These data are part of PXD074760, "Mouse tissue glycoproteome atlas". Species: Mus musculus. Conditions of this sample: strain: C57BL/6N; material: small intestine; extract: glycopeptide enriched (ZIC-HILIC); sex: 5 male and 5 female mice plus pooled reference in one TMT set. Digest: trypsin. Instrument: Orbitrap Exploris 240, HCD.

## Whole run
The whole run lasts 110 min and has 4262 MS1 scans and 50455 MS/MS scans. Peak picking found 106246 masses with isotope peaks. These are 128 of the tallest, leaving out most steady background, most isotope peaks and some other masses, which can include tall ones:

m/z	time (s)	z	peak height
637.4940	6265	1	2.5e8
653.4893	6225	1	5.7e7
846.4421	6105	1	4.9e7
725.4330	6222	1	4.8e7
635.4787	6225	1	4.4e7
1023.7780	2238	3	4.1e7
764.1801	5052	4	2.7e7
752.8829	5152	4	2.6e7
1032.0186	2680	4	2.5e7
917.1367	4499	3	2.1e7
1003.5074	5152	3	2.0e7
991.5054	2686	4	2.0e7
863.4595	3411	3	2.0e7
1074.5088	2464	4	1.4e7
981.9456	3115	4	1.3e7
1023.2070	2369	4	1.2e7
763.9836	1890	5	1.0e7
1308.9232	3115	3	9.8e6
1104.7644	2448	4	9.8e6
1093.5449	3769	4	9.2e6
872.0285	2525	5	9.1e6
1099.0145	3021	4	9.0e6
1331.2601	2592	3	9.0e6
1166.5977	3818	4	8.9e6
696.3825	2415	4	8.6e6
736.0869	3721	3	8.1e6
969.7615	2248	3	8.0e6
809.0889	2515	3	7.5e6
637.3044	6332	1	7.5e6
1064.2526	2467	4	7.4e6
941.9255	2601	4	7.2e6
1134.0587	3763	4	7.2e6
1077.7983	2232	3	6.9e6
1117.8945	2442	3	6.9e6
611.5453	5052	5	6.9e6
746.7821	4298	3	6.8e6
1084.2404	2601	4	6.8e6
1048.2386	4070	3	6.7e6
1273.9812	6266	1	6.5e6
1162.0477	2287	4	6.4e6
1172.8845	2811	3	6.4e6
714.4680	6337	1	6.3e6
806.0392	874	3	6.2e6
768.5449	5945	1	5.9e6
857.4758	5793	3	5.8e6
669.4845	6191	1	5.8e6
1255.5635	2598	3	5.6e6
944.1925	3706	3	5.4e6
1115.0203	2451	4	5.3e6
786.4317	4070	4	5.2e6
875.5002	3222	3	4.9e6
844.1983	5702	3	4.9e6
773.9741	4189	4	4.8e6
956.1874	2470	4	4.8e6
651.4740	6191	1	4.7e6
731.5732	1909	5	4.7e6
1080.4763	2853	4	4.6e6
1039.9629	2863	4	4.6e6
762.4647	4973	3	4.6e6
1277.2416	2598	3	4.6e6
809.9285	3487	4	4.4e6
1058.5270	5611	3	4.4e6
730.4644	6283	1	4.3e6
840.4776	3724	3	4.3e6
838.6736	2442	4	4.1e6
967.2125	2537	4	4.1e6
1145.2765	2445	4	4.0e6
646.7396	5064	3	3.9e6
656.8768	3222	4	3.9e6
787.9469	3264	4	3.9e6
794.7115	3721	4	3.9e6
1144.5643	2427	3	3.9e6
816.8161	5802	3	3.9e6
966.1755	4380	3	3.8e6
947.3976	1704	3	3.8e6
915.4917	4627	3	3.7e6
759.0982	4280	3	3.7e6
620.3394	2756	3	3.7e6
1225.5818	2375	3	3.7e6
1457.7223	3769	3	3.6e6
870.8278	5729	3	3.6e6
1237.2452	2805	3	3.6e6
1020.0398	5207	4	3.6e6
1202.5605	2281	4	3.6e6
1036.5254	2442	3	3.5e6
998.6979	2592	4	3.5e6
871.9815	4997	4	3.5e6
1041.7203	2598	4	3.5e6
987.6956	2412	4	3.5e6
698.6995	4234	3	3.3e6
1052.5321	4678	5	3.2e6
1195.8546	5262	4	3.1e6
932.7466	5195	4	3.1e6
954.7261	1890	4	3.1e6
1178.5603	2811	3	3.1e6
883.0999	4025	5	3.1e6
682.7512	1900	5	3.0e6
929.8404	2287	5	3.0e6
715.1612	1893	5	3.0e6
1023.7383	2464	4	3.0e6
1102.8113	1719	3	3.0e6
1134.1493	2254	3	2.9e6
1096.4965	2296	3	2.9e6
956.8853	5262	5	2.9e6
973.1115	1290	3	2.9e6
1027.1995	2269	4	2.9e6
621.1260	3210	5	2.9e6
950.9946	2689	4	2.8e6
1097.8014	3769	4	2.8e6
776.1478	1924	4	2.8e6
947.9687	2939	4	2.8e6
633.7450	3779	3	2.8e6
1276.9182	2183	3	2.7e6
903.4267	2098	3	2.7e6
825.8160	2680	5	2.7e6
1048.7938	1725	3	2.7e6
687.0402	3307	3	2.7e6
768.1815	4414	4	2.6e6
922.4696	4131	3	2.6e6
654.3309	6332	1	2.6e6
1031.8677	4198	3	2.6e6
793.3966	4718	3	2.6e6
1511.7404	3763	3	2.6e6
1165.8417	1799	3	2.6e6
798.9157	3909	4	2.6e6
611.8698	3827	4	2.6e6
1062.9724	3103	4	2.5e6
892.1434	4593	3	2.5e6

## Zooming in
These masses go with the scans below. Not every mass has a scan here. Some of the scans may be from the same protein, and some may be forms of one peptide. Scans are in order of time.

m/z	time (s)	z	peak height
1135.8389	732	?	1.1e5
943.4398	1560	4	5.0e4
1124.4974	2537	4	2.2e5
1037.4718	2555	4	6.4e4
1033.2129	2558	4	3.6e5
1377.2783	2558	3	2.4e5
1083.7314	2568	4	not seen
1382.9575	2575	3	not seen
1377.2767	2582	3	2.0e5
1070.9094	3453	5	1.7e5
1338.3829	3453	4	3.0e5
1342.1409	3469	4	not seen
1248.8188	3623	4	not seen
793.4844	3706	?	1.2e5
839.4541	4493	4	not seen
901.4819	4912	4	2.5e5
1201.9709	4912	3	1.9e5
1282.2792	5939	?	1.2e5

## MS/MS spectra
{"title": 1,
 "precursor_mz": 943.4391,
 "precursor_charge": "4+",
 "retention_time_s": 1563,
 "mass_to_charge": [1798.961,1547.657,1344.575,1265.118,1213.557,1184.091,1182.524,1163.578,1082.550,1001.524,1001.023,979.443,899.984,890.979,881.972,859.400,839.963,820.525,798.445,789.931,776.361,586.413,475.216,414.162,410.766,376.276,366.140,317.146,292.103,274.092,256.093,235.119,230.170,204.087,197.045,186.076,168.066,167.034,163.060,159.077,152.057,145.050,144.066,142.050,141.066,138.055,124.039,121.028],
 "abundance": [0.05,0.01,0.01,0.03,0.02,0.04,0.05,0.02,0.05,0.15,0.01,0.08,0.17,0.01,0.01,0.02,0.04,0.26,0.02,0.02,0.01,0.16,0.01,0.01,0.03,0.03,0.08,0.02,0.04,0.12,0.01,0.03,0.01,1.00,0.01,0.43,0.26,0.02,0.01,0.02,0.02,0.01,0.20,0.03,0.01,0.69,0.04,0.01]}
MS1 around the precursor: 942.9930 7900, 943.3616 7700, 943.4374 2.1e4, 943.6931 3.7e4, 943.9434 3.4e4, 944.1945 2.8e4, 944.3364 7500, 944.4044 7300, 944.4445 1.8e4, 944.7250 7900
Peptide call: (+229.16)-ENSTDPHPIK(+229.16) with an N-glycan of about 2175 Da, composition not settled
Confidence in the match: 90%
Source protein: Cadherin-17 (Cdh17, Q9R100)
Interpreted peaks: 376.276 y1, 586.413 y3, 820.525 y5, 410.766 y5(2+), 776.361 b5, 138.055 oxonium HexNAc fragment, 144.066 oxonium HexNAc fragment, 168.066 oxonium HexNAc-2H2O, 186.076 oxonium HexNAc-H2O, 204.087 oxonium HexNAc, 366.140 oxonium HexHexNAc, 798.445 Y0(2+), 899.984 Y1(2+), 1001.524 Y2(2+), 1082.550 Y3(2+), 1163.578 Y4(2+), 1798.961 Y1, 235.119 int. PH, 230.170 cleaved tag

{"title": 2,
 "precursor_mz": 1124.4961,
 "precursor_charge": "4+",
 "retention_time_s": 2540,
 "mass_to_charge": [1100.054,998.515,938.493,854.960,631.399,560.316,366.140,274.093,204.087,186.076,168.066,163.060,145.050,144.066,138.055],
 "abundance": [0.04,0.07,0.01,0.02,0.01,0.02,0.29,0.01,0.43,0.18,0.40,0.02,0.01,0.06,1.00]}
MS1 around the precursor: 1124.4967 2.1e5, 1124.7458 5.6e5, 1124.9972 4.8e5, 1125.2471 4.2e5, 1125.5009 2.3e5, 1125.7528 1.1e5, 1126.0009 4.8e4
Peptide call: none found

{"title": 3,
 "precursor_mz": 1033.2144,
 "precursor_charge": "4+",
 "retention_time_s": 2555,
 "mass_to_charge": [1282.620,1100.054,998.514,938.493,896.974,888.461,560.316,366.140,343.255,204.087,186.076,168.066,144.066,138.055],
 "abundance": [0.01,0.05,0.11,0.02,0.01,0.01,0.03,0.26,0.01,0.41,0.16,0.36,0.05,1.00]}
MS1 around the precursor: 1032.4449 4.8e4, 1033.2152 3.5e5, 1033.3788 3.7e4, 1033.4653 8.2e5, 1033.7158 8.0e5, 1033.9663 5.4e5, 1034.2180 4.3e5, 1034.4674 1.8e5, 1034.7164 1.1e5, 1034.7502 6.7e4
Peptide call: unidentified

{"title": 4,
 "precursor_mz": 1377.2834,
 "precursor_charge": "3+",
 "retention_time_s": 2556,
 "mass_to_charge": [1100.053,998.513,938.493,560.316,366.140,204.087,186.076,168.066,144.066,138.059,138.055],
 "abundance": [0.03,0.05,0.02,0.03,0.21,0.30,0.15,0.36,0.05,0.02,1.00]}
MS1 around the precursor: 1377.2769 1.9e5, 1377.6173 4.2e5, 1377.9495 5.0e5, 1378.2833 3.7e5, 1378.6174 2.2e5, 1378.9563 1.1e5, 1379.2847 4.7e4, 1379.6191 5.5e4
Peptide call: not identified

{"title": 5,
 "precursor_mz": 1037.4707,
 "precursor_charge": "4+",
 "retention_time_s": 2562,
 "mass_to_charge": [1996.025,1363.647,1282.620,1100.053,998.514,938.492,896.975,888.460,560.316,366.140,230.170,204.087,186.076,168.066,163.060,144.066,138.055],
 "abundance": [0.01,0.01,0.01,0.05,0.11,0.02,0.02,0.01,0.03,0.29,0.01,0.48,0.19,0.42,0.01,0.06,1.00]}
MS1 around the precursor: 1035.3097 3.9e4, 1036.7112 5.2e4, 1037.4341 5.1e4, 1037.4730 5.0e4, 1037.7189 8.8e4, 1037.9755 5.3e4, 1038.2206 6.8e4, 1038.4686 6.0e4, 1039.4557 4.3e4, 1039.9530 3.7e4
Peptide call: not identified

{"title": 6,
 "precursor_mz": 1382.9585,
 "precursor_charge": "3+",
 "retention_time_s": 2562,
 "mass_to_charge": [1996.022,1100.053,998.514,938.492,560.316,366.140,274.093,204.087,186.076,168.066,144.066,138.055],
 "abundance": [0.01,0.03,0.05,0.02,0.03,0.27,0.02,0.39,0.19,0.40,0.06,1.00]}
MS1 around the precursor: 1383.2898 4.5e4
Peptide call: not identified

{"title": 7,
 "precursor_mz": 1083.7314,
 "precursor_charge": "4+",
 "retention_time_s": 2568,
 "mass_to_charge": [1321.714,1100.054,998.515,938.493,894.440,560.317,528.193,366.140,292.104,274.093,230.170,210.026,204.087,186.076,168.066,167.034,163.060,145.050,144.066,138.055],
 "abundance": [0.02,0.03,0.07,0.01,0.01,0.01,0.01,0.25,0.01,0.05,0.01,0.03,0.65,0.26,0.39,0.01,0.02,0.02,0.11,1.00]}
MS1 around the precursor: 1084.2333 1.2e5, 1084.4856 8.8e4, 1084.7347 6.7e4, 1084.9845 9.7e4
Peptide call: not identified

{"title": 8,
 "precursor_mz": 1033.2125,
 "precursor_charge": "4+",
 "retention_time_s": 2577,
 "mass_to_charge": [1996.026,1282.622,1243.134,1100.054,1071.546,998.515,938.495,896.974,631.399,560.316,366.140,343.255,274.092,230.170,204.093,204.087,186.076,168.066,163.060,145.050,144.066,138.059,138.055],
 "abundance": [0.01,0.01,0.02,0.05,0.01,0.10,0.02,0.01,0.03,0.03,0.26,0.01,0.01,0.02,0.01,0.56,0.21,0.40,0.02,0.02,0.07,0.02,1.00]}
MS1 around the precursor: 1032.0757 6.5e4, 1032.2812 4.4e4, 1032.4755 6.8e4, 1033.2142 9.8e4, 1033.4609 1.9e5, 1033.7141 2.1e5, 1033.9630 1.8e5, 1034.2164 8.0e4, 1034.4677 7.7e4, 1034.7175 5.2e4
Peptide call: no confident match

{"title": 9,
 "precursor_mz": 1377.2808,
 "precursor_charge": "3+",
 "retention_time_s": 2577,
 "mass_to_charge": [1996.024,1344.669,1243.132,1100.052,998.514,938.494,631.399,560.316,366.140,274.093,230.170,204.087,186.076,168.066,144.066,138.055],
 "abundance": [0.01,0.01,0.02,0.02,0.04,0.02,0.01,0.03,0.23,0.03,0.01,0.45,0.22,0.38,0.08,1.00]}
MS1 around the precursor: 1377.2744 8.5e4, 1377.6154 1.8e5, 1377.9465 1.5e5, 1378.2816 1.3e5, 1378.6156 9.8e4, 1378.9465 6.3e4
Peptide call: unknown

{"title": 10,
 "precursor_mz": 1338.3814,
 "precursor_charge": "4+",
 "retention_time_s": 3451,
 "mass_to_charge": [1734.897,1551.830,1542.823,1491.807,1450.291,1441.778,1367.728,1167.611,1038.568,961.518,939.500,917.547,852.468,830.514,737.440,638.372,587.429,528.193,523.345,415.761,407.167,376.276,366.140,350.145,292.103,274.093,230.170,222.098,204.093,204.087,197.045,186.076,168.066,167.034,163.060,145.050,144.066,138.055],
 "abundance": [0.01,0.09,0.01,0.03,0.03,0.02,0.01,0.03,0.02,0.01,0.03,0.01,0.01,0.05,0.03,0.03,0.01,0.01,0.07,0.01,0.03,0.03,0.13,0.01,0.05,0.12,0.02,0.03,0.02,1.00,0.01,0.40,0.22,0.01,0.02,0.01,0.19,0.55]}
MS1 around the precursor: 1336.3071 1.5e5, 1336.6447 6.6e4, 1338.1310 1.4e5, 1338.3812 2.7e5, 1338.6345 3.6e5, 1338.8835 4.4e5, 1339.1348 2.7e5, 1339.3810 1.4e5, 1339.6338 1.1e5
Peptide call: (+229.16)-K(+229.16)QDSPQYNLSIEVSDVDFK(+229.16) plus an N-glycan near 2450 Da; its composition is open, taking the precursor as the M+1 isotope peak
Confidence in the match: 90%
Source protein: Cadherin-17 (Cdh17, Q9R100)
Interpreted peaks: 376.276 y1, 523.345 y2, 638.372 y3, 737.440 y4, 852.468 y5, 939.500 y6, 1038.568 y7, 1167.611 y8, 1367.728 y10, 587.429 b1, 830.514 b3, 415.761 b3(2+), 917.547 b4, 138.055 oxonium HexNAc fragment, 144.066 oxonium HexNAc fragment, 168.066 oxonium HexNAc-2H2O, 186.076 oxonium HexNAc-H2O, 204.087 oxonium HexNAc, 274.093 oxonium NeuAc-H2O, 292.103 oxonium NeuAc, 366.140 oxonium HexHexNAc, 528.193 oxonium Hex2HexNAc, 1450.291 Y0(2+), 1551.830 Y1(2+), 230.170 cleaved tag

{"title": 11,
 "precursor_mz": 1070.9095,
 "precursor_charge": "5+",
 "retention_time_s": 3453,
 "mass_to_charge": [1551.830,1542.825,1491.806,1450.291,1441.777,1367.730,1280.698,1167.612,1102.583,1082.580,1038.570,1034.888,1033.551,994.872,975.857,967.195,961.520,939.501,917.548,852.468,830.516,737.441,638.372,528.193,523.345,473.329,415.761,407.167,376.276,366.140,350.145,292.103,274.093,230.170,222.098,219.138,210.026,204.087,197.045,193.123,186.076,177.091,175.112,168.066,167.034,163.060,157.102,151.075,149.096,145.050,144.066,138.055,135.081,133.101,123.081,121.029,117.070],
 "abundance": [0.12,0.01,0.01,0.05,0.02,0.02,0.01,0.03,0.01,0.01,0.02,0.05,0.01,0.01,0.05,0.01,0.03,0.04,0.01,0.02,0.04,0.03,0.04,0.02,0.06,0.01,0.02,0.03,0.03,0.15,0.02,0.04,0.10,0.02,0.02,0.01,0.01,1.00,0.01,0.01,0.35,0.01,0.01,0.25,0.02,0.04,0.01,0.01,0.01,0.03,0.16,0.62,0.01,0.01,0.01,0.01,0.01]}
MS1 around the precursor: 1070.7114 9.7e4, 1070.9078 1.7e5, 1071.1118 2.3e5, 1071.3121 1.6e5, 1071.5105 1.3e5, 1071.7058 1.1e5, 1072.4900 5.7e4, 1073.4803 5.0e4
Peptide call: (+229.16)-K(+229.16)QDSPQYNLSIEVSDVDFK(+229.16) with an N-glycan of about 2450 Da, composition not settled, taking the precursor as the M+1 isotope peak
Confidence in the match: 90%
Source protein: Cadherin-17 (Cdh17, Q9R100)
Interpreted peaks: 376.276 y1, 523.345 y2, 638.372 y3, 737.441 y4, 852.468 y5, 939.501 y6, 1038.570 y7, 1167.612 y8, 1280.698 y9, 1367.730 y10, 830.516 b3, 415.761 b3(2+), 917.548 b4, 138.055 oxonium HexNAc fragment, 144.066 oxonium HexNAc fragment, 168.066 oxonium HexNAc-2H2O, 186.076 oxonium HexNAc-H2O, 204.087 oxonium HexNAc, 274.093 oxonium NeuAc-H2O, 292.103 oxonium NeuAc, 366.140 oxonium HexHexNAc, 528.193 oxonium Hex2HexNAc, 967.195 Y0(3+), 1034.888 Y1(3+), 1102.583 Y2(3+), 1450.291 Y0(2+), 1551.830 Y1(2+), 230.170 cleaved tag

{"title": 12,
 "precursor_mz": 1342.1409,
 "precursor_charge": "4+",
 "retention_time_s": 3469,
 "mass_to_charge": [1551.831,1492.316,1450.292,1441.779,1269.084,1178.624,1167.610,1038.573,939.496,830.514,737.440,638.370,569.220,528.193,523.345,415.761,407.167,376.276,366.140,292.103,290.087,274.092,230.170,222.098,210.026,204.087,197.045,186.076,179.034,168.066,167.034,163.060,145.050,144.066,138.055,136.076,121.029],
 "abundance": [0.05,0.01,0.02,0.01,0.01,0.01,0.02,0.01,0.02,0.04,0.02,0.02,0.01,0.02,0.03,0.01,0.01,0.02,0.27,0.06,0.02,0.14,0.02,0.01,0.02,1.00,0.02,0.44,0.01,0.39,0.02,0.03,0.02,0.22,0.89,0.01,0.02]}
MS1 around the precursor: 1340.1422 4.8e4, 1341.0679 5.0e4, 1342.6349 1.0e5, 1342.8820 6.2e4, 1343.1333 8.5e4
Peptide call: (+229.16)-K(+229.16)QDSPQYNLSIEVSDVDFK(+229.16) with an N-glycan of about 2466 Da, composition not settled
Confidence in the match: 90%
Source protein: Cadherin-17 (Cdh17, Q9R100)
Interpreted peaks: 376.276 y1, 523.345 y2, 638.370 y3, 737.440 y4, 939.496 y6, 1038.573 y7, 1167.610 y8, 830.514 b3, 415.761 b3(2+), 138.055 oxonium HexNAc fragment, 144.066 oxonium HexNAc fragment, 168.066 oxonium HexNAc-2H2O, 186.076 oxonium HexNAc-H2O, 204.087 oxonium HexNAc, 274.092 oxonium NeuAc-H2O, 292.103 oxonium NeuAc, 366.140 oxonium HexHexNAc, 528.193 oxonium Hex2HexNAc, 1450.292 Y0(2+), 1551.831 Y1(2+), 136.076 imm(Y), 230.170 cleaved tag

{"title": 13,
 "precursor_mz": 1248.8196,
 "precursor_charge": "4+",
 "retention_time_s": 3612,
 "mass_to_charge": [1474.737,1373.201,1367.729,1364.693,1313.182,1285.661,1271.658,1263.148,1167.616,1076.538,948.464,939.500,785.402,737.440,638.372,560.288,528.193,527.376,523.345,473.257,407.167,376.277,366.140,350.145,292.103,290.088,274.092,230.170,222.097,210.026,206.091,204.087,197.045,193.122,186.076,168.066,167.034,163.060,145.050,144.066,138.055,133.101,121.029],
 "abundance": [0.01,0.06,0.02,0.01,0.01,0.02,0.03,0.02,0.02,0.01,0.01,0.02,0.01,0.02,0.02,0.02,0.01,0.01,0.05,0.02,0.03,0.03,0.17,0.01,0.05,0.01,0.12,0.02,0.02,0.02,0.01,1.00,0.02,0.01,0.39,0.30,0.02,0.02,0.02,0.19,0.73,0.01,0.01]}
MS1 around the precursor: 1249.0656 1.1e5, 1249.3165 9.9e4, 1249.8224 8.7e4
Peptide call: (+229.16)-QDSPQYNLSIEVSDVDFK(+229.16) with an N-glycan of about 2450 Da, composition not settled
Confidence in the match: 90%
Source protein: Cadherin-17 (Cdh17, Q9R100)
Interpreted peaks: 376.277 y1, 523.345 y2, 638.372 y3, 737.440 y4, 939.500 y6, 1167.616 y8, 1367.729 y10, 473.257 b2, 560.288 b3, 785.402 b5, 948.464 b6, 138.055 oxonium HexNAc fragment, 144.066 oxonium HexNAc fragment, 168.066 oxonium HexNAc-2H2O, 186.076 oxonium HexNAc-H2O, 204.087 oxonium HexNAc, 274.092 oxonium NeuAc-H2O, 292.103 oxonium NeuAc, 366.140 oxonium HexHexNAc, 528.193 oxonium Hex2HexNAc, 1271.658 Y0(2+), 1373.201 Y1(2+), 1474.737 Y2(2+), 230.170 cleaved tag

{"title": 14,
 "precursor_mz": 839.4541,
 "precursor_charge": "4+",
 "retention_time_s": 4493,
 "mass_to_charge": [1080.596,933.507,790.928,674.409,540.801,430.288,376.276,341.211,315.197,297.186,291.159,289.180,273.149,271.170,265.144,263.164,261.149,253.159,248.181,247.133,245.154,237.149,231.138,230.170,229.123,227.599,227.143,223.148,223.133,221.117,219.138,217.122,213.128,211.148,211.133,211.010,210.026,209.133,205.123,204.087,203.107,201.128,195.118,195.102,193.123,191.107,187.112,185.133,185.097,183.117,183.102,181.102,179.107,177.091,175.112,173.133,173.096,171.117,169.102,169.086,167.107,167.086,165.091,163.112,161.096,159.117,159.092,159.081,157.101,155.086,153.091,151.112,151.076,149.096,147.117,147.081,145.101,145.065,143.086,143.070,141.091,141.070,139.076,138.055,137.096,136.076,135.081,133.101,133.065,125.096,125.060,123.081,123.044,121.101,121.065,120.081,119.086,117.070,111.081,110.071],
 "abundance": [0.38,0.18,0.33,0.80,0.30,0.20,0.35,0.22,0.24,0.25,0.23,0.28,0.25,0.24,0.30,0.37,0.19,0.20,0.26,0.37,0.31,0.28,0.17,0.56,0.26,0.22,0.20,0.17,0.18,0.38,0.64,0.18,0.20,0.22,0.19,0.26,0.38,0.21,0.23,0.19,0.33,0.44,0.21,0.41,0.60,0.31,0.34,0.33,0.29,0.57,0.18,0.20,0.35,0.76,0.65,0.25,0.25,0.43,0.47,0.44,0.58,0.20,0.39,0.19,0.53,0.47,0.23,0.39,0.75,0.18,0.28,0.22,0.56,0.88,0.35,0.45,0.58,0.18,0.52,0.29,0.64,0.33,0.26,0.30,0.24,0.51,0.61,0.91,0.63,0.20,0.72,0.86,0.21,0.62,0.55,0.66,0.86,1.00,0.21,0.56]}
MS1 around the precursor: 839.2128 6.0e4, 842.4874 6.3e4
Peptide call: (+229.16)-LSPFPFSIDQEGNIYVTQALDREEK(+229.16)
Confidence in the match: 60%
Source protein: Cadherin-17 (Cdh17, Q9R100), if the peptide is right
Interpreted peaks: 376.276 y1, 790.928 y11(2+), 430.288 b2, 674.409 b4, 120.081 imm(F), 136.076 imm(Y), 230.170 cleaved tag

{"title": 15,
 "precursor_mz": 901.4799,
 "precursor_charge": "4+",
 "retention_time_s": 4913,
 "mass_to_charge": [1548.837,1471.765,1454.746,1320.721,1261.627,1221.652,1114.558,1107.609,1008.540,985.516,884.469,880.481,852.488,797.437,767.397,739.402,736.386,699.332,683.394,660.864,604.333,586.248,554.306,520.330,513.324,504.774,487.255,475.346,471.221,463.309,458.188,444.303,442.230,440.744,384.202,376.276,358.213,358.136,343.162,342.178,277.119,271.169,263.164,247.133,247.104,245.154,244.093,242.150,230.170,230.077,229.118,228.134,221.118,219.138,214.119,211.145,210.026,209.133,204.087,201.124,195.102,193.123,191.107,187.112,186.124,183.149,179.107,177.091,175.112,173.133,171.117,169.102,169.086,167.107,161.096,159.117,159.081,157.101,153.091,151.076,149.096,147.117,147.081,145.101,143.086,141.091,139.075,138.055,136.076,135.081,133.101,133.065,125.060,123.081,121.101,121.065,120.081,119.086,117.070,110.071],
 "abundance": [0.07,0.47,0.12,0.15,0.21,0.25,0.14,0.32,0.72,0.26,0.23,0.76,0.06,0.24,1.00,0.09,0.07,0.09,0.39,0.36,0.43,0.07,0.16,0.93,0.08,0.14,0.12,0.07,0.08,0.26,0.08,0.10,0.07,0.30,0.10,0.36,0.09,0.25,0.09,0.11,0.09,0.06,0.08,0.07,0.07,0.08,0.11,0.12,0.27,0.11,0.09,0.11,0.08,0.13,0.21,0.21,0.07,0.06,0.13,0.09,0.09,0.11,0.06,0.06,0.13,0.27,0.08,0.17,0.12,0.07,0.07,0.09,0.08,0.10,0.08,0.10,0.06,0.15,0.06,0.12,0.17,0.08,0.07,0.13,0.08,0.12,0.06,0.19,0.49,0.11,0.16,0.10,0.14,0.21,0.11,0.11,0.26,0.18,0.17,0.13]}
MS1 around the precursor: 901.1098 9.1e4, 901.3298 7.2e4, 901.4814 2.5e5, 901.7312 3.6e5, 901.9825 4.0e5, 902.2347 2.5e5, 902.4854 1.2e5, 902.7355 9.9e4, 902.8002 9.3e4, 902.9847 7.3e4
Peptide call: (+229.16)-TLC(+57.02)YIQVNVIDINDQIPIFETSNYGSK(+229.16)
Confidence in the match: 99%
Source protein: Cadherin-17 (Cdh17, Q9R100)
Interpreted peaks: 376.276 y1, 463.309 y2, 520.330 y3, 683.394 y4, 797.437 y5, 884.469 y6, 985.516 y7, 1114.558 y8, 1261.627 y9, 1471.765 y11, 736.386 y11(2+), 444.303 b2, 604.333 b3, 767.397 b4, 880.481 b5, 1008.540 b6, 1107.609 b7, 1221.652 b8, 1320.721 b9, 1548.837 b11, 1454.746 y11-17, 739.402 a4, 852.488 a5, 183.149 int. IP-28, 186.124 int. VN-28, 201.124 int. ID-28, 211.145 int. IP, 214.119 int. VN, 228.134 int. QV, 229.118 int. ID, 230.077 int. ND, 242.150 int. IQ, 244.093 int. DQ, 277.119 int. FE, 342.178 int. QVN, 343.162 int. DIN, 358.136 int. NDQ, 358.213 int. PIF, 442.230 int. NVID, 458.188 int. DIND, 471.221 int. INDQ, 487.255 int. PIFE, 120.081 imm(F), 136.076 imm(Y), 230.170 cleaved tag

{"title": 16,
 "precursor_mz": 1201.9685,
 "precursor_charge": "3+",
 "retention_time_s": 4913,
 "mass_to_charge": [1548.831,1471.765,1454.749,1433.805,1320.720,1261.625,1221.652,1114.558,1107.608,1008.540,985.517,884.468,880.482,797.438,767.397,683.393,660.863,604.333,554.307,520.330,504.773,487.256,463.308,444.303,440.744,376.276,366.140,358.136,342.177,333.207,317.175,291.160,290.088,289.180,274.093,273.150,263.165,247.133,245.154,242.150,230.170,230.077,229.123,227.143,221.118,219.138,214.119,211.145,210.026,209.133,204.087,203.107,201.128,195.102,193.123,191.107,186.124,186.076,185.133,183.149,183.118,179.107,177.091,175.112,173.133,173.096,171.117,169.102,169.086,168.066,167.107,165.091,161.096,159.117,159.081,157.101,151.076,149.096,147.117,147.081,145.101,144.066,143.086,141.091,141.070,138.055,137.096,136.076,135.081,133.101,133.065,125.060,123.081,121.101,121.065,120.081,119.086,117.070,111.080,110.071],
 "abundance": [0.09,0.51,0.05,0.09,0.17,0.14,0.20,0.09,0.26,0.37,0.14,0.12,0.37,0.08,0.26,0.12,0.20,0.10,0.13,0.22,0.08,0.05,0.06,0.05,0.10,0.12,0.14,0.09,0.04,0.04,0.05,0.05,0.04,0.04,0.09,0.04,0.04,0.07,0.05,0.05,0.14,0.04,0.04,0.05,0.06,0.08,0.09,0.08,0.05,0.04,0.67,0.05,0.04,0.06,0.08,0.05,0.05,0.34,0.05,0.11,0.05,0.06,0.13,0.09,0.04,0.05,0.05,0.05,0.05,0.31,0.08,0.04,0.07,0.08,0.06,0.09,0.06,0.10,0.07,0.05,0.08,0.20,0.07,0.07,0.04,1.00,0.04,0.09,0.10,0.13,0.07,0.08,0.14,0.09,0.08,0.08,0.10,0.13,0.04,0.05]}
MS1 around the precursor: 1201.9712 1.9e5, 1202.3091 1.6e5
Relative to scan 15, this peptide measures about 0.99 Da heavier. Shared peaks include that scan's y3, y4, y5, y6, y7, y8, y9 and y11.
Peptide call: (+229.16)-TLC(+57.02)YIQVNVIDIN(+0.98)DQIPIFETSNYGSK(+229.16)
Confidence in the match: 55%
Alternative assignments: (+229.16)-TLC(+57.02)YIQVNVIDINDQIPIFETSNYGSK(+229.16) selected as M+1, probability 25%; (+229.16)-TLC(+57.02)YIQVNVIDINDQ(+0.98)IPIFETSNYGSK(+229.16), probability 10%
Source protein: Cadherin-17 (Cdh17, Q9R100)
Interpreted peaks (best match): 376.276 y1, 463.308 y2, 520.330 y3, 683.393 y4, 797.438 y5, 884.468 y6, 985.517 y7, 1114.558 y8, 1261.625 y9, 1471.765 y11, 444.303 b2, 604.333 b3, 767.397 b4, 880.482 b5, 1008.540 b6, 1107.608 b7, 1221.652 b8, 1320.720 b9, 1433.805 b10, 1548.831 b11, 1454.749 y11-17, 342.177 int. QVN, 487.256 int. PIFE, 120.081 imm(F), 136.076 imm(Y), 230.170 cleaved tag

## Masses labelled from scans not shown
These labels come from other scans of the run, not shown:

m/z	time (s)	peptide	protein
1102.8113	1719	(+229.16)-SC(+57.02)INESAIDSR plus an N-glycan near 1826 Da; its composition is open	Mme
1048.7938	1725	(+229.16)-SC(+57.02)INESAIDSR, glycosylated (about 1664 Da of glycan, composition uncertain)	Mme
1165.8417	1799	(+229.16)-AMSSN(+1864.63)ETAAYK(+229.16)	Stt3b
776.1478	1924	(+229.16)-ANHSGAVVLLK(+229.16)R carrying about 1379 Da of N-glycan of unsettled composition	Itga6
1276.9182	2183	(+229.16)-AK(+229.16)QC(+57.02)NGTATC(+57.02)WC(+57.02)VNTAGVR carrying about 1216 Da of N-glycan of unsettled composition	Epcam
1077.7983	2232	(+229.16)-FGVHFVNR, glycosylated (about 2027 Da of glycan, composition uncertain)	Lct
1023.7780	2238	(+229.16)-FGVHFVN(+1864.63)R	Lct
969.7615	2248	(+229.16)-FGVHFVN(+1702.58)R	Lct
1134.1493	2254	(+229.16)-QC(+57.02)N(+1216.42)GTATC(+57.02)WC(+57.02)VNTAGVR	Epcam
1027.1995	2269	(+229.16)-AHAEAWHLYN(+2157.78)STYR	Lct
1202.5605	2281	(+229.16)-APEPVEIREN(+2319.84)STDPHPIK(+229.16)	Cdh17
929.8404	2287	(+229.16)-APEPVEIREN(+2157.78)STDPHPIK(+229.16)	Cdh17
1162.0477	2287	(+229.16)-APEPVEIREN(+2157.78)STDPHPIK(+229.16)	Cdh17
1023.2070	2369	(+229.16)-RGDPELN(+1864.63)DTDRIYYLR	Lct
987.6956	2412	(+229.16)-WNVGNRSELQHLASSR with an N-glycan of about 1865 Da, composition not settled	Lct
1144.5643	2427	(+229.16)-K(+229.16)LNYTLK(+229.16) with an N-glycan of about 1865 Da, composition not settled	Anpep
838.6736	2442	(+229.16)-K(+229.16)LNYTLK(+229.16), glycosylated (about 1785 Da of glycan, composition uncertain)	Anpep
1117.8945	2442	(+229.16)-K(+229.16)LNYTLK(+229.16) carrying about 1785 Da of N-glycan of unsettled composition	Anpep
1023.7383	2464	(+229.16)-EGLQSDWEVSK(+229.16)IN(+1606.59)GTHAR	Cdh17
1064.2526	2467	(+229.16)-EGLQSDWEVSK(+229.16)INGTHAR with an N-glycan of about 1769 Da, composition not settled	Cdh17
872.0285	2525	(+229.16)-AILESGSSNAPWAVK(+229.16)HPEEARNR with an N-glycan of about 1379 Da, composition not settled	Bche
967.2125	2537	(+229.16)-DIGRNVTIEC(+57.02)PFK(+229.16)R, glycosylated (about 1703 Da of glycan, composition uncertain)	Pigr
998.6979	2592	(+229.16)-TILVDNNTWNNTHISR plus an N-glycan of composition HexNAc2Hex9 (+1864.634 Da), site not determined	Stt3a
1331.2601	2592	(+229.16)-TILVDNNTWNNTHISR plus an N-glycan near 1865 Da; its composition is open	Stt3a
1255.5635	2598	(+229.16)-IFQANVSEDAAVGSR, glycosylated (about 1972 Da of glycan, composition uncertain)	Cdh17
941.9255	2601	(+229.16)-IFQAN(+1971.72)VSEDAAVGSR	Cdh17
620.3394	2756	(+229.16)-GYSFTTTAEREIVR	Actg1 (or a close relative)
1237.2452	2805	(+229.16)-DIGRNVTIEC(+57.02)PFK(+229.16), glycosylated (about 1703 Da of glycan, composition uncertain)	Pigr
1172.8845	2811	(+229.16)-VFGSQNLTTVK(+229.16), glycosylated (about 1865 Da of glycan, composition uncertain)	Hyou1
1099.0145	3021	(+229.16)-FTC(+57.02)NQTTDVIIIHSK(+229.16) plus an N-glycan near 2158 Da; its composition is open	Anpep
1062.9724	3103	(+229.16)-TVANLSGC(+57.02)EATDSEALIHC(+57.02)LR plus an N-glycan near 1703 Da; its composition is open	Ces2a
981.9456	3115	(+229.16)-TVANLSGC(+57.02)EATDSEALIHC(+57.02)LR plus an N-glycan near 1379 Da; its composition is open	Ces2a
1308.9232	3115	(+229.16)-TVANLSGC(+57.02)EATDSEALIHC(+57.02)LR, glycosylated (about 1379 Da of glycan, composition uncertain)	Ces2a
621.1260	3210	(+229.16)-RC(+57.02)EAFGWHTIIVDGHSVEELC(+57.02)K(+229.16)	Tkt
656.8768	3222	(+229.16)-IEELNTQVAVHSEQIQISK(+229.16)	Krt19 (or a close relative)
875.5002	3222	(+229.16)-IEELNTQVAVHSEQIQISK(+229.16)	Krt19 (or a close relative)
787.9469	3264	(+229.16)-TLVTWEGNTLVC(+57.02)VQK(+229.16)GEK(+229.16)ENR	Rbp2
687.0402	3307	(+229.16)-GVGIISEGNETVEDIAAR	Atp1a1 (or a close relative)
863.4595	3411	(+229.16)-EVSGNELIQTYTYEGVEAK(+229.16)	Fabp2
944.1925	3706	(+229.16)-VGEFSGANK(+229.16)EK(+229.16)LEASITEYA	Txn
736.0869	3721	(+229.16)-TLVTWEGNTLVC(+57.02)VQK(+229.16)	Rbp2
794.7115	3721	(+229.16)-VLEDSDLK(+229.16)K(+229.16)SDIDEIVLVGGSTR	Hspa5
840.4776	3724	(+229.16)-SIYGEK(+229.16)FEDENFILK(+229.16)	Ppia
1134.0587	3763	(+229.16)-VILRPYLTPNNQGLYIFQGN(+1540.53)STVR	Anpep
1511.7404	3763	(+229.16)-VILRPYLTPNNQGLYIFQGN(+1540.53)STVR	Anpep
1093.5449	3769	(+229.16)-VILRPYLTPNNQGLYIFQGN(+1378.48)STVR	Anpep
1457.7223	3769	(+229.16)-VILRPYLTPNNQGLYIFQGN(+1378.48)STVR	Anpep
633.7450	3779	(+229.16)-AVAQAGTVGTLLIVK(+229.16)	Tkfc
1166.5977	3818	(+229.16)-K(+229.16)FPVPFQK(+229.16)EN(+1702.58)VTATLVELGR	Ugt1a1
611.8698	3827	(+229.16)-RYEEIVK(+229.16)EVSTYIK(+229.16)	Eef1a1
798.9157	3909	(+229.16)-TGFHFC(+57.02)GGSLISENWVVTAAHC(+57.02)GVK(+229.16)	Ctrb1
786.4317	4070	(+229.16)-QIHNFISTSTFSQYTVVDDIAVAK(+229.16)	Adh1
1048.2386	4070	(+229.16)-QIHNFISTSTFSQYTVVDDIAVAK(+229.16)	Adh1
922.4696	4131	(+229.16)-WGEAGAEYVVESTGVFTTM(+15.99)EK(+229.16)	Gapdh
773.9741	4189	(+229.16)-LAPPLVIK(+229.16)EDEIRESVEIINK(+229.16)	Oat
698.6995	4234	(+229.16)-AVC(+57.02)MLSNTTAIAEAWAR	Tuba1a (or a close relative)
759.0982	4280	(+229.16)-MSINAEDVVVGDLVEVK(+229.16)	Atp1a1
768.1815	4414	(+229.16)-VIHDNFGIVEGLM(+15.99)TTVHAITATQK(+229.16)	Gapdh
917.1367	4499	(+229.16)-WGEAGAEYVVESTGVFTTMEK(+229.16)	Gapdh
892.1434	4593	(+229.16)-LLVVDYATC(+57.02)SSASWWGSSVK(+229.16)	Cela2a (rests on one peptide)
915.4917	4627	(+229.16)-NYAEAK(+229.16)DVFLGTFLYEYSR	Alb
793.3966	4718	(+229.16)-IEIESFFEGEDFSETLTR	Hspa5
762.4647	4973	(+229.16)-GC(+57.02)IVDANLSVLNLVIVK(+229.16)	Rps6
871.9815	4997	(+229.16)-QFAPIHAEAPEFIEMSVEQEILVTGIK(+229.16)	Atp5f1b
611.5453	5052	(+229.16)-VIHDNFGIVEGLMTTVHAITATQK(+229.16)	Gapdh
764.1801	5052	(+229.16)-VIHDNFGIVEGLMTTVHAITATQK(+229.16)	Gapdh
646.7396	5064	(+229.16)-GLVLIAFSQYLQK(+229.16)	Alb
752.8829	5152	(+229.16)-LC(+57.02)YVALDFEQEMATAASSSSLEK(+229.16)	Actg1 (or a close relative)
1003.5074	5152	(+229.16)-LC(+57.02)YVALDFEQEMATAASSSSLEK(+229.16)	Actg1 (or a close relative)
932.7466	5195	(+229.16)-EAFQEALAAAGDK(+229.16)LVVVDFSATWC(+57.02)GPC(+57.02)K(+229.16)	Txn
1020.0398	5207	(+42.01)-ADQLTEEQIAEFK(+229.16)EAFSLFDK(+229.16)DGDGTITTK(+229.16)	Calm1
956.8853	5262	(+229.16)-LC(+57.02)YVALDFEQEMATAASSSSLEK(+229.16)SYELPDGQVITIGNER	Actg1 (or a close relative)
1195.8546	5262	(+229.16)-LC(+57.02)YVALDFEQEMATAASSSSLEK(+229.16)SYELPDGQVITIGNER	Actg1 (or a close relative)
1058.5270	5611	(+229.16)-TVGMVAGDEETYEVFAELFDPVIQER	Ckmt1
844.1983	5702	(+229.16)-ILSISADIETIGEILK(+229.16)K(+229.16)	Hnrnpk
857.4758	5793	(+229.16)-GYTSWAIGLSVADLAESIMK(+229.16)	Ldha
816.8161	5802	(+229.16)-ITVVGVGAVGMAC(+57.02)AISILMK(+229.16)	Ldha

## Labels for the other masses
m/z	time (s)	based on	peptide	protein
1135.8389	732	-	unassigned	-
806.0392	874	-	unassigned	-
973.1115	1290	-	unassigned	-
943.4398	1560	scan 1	(+229.16)-ENSTDPHPIK(+229.16) carrying about 2175 Da of N-glycan of unsettled composition	Cdh17
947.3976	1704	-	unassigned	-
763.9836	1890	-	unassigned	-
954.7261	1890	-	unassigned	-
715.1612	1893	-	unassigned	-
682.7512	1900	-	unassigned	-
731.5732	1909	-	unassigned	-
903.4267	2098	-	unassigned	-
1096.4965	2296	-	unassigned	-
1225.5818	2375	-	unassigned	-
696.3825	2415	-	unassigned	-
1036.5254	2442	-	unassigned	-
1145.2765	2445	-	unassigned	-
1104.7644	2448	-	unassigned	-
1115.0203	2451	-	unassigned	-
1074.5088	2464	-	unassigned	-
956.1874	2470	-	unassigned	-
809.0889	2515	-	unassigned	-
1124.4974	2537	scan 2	unassigned	-
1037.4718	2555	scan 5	unassigned	-
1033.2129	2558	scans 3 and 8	unassigned	-
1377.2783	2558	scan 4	unassigned	-
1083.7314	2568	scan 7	unassigned	-
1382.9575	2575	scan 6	unassigned	-
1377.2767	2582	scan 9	unassigned	-
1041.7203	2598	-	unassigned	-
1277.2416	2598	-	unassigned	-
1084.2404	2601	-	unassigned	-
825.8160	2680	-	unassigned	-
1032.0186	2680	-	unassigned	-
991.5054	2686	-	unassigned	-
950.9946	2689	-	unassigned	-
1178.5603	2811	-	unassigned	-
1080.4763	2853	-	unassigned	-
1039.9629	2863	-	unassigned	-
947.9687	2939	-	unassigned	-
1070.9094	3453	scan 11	(+229.16)-K(+229.16)QDSPQYNLSIEVSDVDFK(+229.16) with an N-glycan of about 2450 Da, composition not settled, taking the precursor as the M+1 isotope peak	Cdh17
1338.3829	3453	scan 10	(+229.16)-K(+229.16)QDSPQYNLSIEVSDVDFK(+229.16) plus an N-glycan near 2450 Da; its composition is open, taking the precursor as the M+1 isotope peak	Cdh17
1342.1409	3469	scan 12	(+229.16)-K(+229.16)QDSPQYNLSIEVSDVDFK(+229.16), glycosylated (about 2466 Da of glycan, composition uncertain)	Cdh17
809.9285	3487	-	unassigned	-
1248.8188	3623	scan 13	(+229.16)-QDSPQYNLSIEVSDVDFK(+229.16) with an N-glycan of about 2450 Da, composition not settled	Cdh17
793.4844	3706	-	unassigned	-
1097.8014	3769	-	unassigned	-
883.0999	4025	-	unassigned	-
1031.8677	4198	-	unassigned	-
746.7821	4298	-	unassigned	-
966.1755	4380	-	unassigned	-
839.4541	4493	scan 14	(+229.16)-LSPFPFSIDQEGNIYVTQALDREEK(+229.16) (uncertain)	Cdh17, if the peptide is right
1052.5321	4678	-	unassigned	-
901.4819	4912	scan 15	(+229.16)-TLC(+57.02)YIQVNVIDINDQIPIFETSNYGSK(+229.16)	Cdh17
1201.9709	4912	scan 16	(+229.16)-TLC(+57.02)YIQVNVIDIN(+0.98)DQIPIFETSNYGSK(+229.16) (uncertain)	Cdh17
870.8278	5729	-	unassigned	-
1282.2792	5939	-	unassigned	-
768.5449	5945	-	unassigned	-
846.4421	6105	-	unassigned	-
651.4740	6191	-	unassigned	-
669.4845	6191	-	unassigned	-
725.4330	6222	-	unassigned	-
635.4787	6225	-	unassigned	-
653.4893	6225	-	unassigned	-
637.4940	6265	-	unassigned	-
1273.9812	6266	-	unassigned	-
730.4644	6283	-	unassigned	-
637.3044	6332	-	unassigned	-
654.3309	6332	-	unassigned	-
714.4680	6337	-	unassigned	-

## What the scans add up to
- Scans 1, 10, 11, 12, 13, 15 and 16: 4 peptides of Cadherin-17 (Cdh17, Q9R100). These scans cover residues 248-257 and 411-456 of its 827 residues. Scan 14 may belong here too.